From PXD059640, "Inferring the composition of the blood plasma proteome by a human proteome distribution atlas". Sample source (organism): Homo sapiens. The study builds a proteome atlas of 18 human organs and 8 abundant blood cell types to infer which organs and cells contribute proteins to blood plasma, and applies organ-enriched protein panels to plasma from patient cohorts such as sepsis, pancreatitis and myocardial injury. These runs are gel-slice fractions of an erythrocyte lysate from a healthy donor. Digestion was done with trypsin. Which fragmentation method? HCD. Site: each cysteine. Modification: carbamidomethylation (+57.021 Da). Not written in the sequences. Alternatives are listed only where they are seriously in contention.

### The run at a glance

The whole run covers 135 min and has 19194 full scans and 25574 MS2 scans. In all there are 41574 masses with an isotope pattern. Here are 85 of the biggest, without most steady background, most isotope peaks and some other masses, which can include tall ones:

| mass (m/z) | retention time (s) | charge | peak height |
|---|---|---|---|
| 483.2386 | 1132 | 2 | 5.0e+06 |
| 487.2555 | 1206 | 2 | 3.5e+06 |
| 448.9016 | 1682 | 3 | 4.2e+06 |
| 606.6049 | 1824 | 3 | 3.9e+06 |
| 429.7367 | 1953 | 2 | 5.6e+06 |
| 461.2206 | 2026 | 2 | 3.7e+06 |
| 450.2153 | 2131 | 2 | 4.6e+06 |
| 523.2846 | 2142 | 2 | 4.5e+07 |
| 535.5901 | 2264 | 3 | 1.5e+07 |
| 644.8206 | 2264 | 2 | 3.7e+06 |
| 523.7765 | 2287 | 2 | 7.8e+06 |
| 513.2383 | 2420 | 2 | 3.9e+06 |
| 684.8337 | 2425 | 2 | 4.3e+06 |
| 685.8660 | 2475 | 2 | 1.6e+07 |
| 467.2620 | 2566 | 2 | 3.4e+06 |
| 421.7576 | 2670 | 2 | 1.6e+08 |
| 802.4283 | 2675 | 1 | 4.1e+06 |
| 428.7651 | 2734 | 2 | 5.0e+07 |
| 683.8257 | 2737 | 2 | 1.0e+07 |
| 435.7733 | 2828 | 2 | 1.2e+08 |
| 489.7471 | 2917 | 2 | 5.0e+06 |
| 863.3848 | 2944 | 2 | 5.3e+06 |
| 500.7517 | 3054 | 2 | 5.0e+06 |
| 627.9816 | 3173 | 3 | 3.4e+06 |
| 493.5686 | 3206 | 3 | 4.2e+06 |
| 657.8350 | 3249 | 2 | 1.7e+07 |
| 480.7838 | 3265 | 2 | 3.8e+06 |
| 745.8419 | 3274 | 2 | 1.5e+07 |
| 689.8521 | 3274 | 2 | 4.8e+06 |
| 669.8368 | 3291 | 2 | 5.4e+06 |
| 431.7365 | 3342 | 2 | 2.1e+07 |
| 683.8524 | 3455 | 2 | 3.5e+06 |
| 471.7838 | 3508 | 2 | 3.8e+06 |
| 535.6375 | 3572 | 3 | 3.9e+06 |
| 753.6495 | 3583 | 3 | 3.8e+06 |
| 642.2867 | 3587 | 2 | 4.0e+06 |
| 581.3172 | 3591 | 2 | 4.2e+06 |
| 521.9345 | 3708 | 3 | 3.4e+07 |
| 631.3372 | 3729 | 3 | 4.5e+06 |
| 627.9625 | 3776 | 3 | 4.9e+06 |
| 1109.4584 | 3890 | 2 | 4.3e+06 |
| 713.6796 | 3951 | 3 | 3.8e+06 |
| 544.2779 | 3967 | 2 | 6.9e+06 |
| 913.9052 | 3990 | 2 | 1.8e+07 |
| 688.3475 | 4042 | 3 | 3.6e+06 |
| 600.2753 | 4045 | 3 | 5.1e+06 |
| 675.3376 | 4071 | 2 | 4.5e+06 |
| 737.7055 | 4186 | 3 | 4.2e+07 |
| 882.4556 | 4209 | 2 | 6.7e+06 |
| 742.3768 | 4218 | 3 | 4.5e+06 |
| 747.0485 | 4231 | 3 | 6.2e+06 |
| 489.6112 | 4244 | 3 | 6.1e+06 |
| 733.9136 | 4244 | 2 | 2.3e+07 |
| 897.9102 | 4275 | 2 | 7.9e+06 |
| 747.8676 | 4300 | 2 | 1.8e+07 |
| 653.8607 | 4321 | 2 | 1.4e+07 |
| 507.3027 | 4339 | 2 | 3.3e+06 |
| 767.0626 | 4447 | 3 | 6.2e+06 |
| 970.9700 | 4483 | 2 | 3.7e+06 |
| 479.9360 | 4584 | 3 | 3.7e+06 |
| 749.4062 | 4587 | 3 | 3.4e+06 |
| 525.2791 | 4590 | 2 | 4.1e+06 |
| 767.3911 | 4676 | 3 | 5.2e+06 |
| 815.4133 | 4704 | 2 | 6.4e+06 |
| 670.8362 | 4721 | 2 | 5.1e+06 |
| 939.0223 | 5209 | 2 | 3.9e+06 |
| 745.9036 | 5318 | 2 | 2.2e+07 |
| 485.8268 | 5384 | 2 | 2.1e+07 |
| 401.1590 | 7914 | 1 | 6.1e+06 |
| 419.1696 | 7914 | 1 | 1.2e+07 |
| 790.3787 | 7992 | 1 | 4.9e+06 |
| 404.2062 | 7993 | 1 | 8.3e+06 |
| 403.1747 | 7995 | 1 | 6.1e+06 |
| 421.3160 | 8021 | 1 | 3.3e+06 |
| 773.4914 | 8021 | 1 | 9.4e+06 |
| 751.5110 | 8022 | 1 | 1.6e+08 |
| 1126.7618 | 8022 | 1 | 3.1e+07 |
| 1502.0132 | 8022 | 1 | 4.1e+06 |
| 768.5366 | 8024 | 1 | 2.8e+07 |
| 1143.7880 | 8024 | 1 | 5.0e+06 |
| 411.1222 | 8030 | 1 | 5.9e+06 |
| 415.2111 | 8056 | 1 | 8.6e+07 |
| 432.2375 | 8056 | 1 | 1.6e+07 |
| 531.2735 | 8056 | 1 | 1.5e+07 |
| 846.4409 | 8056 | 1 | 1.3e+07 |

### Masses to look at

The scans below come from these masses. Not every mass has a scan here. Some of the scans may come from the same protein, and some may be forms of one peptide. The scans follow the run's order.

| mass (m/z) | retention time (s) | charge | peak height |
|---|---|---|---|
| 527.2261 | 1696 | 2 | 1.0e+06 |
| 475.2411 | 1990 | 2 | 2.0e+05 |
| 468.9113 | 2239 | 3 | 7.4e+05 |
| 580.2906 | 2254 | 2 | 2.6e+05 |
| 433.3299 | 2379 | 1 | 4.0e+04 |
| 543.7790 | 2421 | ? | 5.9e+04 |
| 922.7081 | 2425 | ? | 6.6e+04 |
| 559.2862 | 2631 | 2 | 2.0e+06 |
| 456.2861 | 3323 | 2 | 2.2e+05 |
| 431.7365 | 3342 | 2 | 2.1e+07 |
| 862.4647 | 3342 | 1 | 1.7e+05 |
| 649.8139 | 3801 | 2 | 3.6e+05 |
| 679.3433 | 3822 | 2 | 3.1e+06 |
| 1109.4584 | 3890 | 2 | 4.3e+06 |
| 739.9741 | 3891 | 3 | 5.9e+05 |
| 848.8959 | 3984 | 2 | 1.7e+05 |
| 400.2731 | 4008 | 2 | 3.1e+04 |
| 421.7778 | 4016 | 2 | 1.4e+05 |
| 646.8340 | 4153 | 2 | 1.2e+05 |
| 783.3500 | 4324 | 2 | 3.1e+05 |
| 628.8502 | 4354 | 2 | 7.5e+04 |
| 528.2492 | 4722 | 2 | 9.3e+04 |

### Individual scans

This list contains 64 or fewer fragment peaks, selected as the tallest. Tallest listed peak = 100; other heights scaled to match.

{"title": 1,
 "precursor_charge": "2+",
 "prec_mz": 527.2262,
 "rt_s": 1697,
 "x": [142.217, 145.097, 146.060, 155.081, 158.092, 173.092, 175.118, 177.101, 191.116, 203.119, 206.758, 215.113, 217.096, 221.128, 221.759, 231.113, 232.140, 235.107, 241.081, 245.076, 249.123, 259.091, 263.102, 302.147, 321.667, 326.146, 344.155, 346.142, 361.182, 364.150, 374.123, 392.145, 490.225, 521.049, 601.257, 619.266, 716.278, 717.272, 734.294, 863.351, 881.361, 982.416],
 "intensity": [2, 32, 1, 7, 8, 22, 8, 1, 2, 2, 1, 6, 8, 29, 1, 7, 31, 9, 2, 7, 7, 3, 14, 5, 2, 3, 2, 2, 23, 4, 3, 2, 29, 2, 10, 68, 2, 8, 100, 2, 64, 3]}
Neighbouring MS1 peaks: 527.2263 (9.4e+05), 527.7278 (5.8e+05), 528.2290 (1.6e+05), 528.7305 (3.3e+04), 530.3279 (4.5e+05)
Ranking:
1. ATFDEEEGR | secure
Fragment ions: a2 at 145.097, b2-H2O at 155.081, y1-NH3 at 158.092, b2 at 173.092, y1 at 175.118, y2-NH3 at 215.113, int. TF-CO at 221.128, int. TF-H2O at 231.113, y2 at 232.140, int. FD-CO at 235.107, int. EE-H2O at 241.081, int. DE at 245.076, int. TF at 249.123, int. EE at 259.091, int. FD at 263.102, b3-H2O at 302.147, y3-NH3 at 344.155, int. TFD-H2O at 346.142, y3 at 361.182, int. TFD at 364.150, int. FDE at 392.145, y4 at 490.225, y5-H2O at 601.257, y5 at 619.266, y6-H2O at 716.278, y6-NH3 at 717.272, y6 at 734.294, y7-H2O at 863.351, y7 at 881.361, y8 at 982.416

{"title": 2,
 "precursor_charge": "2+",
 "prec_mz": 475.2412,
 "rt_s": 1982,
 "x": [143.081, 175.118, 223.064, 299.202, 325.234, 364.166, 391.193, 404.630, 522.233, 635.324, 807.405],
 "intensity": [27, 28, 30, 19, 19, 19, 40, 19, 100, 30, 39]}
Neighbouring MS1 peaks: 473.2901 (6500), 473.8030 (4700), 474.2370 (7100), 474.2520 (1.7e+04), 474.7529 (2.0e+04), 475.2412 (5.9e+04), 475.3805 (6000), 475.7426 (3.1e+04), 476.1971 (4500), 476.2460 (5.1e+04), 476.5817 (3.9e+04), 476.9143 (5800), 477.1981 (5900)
Ranking:
1. AAATLMSER | secure
Fragment ions: b2 at 143.081, y1 at 175.118, y3 at 391.193, y4 at 522.233, y5 at 635.324, y7 at 807.405

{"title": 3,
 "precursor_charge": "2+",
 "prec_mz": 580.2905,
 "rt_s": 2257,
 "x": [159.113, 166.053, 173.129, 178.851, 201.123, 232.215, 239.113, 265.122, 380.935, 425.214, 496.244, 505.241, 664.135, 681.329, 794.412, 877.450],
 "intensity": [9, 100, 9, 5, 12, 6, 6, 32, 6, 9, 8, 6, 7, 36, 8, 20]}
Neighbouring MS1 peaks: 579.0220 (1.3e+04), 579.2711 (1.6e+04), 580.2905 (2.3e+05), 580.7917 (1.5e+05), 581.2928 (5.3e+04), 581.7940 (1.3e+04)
Ranking:
1. SVTHANALTVM[Oxidation] | secure
Fragment ions: a2 at 159.113, y1 at 166.053, y2-CH4SO at 201.123, int. TH at 239.113, y2 at 265.122, b4 at 425.214, b5 at 496.244, b7 at 681.329, b8 at 794.412, b9-H2O at 877.450

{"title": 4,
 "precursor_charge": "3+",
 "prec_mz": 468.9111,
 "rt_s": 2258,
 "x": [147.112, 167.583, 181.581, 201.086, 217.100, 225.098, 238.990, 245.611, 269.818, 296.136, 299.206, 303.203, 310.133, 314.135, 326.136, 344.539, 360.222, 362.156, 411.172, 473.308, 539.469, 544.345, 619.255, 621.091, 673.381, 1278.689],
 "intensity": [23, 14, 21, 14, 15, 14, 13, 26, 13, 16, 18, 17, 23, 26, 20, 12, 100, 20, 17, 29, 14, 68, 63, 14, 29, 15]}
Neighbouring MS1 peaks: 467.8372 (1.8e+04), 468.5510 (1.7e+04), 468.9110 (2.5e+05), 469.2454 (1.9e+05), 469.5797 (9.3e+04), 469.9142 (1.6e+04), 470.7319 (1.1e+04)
Ranking:
1. HSHAGELEALGGVK | secure
Fragment ions: y1 at 147.112, b3++ at 181.581, int. EA at 201.086, b4++ at 217.100, b2 at 225.098, b5++ at 245.611, int. SHA at 296.136, y3 at 303.203, b6++ at 310.133, y4 at 360.222, b3 at 362.156, y5 at 473.308, y6 at 544.345, b6 at 619.255, y7 at 673.381

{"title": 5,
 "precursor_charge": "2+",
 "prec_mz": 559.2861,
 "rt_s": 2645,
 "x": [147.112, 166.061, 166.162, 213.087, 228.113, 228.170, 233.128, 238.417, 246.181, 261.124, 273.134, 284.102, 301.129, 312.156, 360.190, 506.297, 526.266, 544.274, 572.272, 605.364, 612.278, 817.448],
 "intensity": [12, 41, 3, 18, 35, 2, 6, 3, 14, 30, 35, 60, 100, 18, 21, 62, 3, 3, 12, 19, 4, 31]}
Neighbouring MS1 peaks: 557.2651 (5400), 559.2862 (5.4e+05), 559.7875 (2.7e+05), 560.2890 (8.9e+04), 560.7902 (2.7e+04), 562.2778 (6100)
Ranking:
1. YHPDVPYVK | secure
Fragment ions: y1 at 147.112, int. PD at 213.087, y2-H2O at 228.170, int. PY-CO at 233.128, y2 at 246.181, int. PY at 261.124, a2 at 273.134, b2 at 301.129, int. PDV at 312.156, int. VPY at 360.190, y4 at 506.297, int. PDVPY at 572.272, y5 at 605.364, b5 at 612.278, y7 at 817.448

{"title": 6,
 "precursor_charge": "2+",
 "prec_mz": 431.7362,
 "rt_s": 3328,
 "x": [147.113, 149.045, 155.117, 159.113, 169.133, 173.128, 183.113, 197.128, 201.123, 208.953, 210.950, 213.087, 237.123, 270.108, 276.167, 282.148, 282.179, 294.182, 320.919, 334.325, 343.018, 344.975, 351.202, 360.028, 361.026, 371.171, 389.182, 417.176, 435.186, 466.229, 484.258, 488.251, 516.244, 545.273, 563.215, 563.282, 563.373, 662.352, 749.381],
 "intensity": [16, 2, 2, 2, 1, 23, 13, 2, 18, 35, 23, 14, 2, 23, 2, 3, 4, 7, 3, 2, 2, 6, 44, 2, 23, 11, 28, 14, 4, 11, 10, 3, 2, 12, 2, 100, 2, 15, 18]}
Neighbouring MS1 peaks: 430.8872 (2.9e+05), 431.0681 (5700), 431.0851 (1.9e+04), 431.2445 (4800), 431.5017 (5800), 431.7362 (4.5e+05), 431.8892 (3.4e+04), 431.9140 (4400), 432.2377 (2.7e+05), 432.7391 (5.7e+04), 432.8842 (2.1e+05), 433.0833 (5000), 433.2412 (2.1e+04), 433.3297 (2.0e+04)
Ranking:
1. LSVPDGFK | secure
Fragment ions: y1 at 147.113, int. VP-CO at 169.133, a2 at 173.128, b2-H2O at 183.113, int. VP at 197.128, b2 at 201.123, int. PD at 213.087, int. PDG at 270.108, y5++ at 282.148, b3-H2O at 282.179, y2 at 294.182, y3 at 351.202, int. PDGF at 417.176, y4 at 466.229, y5-H2O at 545.273, y5 at 563.282, y6 at 662.352, y7 at 749.381

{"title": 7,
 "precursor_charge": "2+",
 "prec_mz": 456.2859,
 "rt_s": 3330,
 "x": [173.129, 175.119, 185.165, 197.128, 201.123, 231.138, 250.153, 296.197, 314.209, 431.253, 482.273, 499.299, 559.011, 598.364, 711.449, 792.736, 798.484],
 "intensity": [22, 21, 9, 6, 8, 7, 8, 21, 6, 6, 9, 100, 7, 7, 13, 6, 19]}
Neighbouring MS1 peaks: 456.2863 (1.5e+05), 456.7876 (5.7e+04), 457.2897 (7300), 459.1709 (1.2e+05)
Ranking:
1. LSLVPVQR | secure
Fragment ions: a2 at 173.129, y1 at 175.119, int. VP at 197.128, b2 at 201.123, y4++ at 250.153, b3-H2O at 296.197, b3 at 314.209, y4-NH3 at 482.273, y4 at 499.299, y5 at 598.364, y6 at 711.449, y7 at 798.484

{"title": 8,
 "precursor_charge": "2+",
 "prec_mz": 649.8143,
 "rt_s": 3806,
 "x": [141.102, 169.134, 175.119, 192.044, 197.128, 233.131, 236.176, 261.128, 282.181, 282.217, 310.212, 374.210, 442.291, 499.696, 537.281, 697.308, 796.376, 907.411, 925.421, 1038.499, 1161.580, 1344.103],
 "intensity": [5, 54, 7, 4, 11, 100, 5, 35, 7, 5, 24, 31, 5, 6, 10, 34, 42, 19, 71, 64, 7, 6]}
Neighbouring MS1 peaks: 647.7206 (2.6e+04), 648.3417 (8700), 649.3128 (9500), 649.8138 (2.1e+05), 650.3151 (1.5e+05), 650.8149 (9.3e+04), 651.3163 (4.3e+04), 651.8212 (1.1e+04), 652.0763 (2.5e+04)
Ranking:
1. M[Oxidation]LLEVCQFSR | secure
Fragment ions: y1 at 175.119, b2-CH4SO at 197.128, a2 at 233.131, b2 at 261.128, b3-CH4SO at 310.212, b3 at 374.210, y4 at 537.281, y5 at 697.308, y6 at 796.376, y7-H2O at 907.411, y7 at 925.421, y8 at 1038.499

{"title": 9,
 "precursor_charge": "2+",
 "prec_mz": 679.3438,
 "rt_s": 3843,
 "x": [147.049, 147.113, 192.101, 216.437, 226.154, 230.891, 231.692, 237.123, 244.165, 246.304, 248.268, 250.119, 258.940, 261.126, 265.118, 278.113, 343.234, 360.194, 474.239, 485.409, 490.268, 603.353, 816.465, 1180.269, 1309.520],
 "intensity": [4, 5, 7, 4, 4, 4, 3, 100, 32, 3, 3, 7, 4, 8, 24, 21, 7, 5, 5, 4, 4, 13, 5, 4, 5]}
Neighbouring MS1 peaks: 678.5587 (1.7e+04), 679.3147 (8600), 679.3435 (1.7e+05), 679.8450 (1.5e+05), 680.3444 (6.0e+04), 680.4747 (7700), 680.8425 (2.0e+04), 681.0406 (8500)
Ranking:
1. TYNYNVLM[Oxidation]VPK | secure
Fragment ions: y1 at 147.113, y2-H2O at 226.154, a2 at 237.123, y2 at 244.165, int. YN-CO at 250.119, int. LM[Oxidation] at 261.126, b2 at 265.118, int. YN at 278.113, y3 at 343.234, int. VLM[Oxidation] at 360.194, int. NVLM[Oxidation] at 474.239, y4 at 490.268, y5 at 603.353, y7 at 816.465

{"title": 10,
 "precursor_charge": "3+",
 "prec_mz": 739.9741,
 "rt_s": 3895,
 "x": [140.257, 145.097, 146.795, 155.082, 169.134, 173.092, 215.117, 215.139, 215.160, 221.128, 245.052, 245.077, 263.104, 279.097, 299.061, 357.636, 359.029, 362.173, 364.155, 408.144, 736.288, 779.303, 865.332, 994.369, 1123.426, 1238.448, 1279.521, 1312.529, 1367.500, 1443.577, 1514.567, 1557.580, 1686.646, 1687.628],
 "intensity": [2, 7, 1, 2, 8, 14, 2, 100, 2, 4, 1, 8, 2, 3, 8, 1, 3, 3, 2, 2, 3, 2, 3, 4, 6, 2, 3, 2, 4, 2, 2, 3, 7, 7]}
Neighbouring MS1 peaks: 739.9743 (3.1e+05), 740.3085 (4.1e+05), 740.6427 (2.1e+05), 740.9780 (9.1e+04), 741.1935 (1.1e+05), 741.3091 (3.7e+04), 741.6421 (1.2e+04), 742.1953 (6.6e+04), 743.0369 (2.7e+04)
Ranking:
1. ATFDEEEGRDEYDEVAM[Oxidation]PV | probable
Fragment ions: a2 at 145.097, b2-H2O at 155.082, b2 at 173.092, y2 at 215.139, int. DE at 245.077, int. FD at 263.104, int. YD at 279.097, y3 at 362.173, b13++ at 779.303, b11 at 1279.521, b13 at 1557.580, b14 at 1686.646

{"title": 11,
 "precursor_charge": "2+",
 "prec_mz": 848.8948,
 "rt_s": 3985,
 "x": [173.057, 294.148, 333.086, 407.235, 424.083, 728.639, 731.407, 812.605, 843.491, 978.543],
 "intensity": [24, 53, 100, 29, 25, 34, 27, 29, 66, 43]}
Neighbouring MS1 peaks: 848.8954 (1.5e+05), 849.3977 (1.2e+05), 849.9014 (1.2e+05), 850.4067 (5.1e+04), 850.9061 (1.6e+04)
Ranking:
1. GDCGDTLAATQSLLM[Oxidation]K | probable
Fragment ions: b2 at 173.057, y2 at 294.148, b3 at 333.086, y3 at 407.235, y9 at 978.543

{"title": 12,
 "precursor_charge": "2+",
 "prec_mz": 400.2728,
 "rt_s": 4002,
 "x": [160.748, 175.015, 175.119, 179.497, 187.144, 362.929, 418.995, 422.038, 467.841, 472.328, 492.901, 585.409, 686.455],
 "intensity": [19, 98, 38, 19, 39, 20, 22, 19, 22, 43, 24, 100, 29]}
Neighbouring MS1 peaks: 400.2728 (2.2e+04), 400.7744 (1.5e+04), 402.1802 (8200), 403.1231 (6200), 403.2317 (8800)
Ranking:
1. LTIAILR | secure
Fragment ions: y1 at 175.119, a2 at 187.144, y4 at 472.328, y5 at 585.409, y6 at 686.455

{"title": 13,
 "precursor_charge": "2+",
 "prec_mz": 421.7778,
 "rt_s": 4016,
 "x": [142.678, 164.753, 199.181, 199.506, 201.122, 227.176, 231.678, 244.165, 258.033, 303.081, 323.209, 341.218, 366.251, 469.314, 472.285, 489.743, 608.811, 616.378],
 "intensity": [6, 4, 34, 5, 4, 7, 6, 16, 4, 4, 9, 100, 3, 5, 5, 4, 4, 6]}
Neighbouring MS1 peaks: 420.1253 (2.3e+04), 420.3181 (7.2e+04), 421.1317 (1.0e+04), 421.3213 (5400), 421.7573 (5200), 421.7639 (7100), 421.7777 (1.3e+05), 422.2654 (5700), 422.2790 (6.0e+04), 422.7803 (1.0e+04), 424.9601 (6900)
Ranking:
1. LLFKPPK | secure
Fragment ions: a2 at 199.181, b2 at 227.176, y2 at 244.165, y3-H2O at 323.209, y3 at 341.218, y4 at 469.314, y5 at 616.378

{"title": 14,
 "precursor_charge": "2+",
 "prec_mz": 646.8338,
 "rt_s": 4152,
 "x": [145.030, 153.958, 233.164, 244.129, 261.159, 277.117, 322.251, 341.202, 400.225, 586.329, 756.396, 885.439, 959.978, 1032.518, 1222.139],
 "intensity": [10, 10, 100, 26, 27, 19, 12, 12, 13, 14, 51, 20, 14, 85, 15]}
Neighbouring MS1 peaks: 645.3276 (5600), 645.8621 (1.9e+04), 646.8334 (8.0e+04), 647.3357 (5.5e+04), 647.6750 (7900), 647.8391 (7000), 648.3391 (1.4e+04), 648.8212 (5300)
Ranking:
1. FIFEDQIRPQ | secure
Fragment ions: a2 at 233.164, y2 at 244.129, b2 at 261.159, int. FE at 277.117, y3 at 400.225, y6 at 756.396, y7 at 885.439, y8 at 1032.518

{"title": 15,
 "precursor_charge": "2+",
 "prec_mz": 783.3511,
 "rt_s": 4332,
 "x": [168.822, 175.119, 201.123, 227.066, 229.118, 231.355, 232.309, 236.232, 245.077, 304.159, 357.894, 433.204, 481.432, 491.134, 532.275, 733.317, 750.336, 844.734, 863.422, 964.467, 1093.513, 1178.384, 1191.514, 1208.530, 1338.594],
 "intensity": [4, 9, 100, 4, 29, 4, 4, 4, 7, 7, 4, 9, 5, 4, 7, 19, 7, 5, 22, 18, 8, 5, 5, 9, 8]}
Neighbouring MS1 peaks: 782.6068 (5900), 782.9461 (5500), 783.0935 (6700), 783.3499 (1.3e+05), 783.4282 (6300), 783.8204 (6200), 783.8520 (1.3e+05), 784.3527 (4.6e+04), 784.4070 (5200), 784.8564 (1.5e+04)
Ranking:
1. DLEDETLW[Dioxidation]VEER | probable
Fragment ions: y1 at 175.119, a2 at 201.123, int. ED-H2O at 227.066, b2 at 229.118, int. ED at 245.077, y2 at 304.159, y3 at 433.204, y4 at 532.275, y5-NH3 at 733.317, y5 at 750.336, y6 at 863.422, y7 at 964.467, y8 at 1093.513, y9-NH3 at 1191.514, y9 at 1208.530

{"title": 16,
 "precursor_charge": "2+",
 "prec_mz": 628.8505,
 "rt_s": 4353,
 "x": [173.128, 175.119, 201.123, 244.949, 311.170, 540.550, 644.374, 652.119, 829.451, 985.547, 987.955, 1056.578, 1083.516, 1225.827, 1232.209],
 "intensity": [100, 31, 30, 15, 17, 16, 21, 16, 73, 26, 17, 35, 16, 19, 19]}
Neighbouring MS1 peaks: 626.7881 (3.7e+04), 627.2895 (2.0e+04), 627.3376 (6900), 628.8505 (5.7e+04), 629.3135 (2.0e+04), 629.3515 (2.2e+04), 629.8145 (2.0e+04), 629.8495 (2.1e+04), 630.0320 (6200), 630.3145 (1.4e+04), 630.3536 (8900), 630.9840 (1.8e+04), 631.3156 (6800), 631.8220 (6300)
Ranking:
1. SLAGVANQLLDR | probable
Fragment ions: a2 at 173.128, y1 at 175.119, b2 at 201.123, b4-H2O at 311.170, y5 at 644.374, y7 at 829.451, y9 at 985.547, y10 at 1056.578

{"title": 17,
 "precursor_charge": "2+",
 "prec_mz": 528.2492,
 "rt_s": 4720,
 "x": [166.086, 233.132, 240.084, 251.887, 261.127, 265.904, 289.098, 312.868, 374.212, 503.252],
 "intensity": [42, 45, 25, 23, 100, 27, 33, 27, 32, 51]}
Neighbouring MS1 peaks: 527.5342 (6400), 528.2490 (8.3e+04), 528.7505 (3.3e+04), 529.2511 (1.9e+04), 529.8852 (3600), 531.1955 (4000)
Ranking:
1. M[Oxidation]LLEVCQF | secure
Fragment ions: y1 at 166.086, a2 at 233.132, b2 at 261.127, int. CQ at 289.098, b3 at 374.212, b4 at 503.252

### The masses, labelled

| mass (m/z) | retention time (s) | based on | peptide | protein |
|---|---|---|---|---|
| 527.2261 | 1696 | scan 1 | ATFDEEEGR | SLC4A1 |
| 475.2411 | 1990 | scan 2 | AAATLMSER | SLC4A1 |
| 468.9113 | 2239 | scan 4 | HSHAGELEALGGVK | SLC4A1 |
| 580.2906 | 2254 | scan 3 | SVTHANALTVM[Oxidation] | SLC4A1 (or a close relative) |
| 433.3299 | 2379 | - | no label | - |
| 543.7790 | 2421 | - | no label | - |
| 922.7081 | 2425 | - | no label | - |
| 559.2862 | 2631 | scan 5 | YHPDVPYVK | SLC4A1 |
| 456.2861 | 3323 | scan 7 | LSLVPVQR | SLC4A1 |
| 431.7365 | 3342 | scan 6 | LSVPDGFK | SLC4A1 |
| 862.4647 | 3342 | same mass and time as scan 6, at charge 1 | LSVPDGFK | SLC4A1 |
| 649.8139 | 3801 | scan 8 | M[Oxidation]LLEVCQFSR | SPTB |
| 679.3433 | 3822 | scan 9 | TYNYNVLM[Oxidation]VPK | SLC4A1 |
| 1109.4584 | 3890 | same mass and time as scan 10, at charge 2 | ATFDEEEGRDEYDEVAM[Oxidation]PV | SLC4A1 |
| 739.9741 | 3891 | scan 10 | ATFDEEEGRDEYDEVAM[Oxidation]PV | SLC4A1 |
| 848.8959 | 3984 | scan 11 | GDCGDTLAATQSLLM[Oxidation]K | SPTA1 |
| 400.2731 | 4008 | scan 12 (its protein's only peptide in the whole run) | LTIAILR | RNF123 (or a close relative) (rests on one peptide) |
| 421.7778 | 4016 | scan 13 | LLFKPPK | SLC4A1 |
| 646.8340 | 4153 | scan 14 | FIFEDQIRPQ | SLC4A1 |
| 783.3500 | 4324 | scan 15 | DLEDETLW[Dioxidation]VEER | SPTB |
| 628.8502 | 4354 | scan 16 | SLAGVANQLLDR | SLC4A1 |
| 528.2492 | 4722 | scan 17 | M[Oxidation]LLEVCQF | SPTB |

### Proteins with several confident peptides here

- Scans 1, 2, 3, 4, 5, 6, 7, 9, 10, 13, 14 and 16: 12 peptides of Band 3 anion transport protein (SLC4A1, P02730). These scans cover residues 127-148, 161-174, 284-292, 333-340, 552-562, 632-639, 731-741, 811-826 and 893-911 of its 911 residues. 1 of the peptides could also come from a close relative.
- Scans 8, 15 and 17: 3 peptides of Spectrin beta chain, erythrocytic (SPTB, P11277). These scans cover residues 1486-1497 and 2007-2016 of its 2137 residues.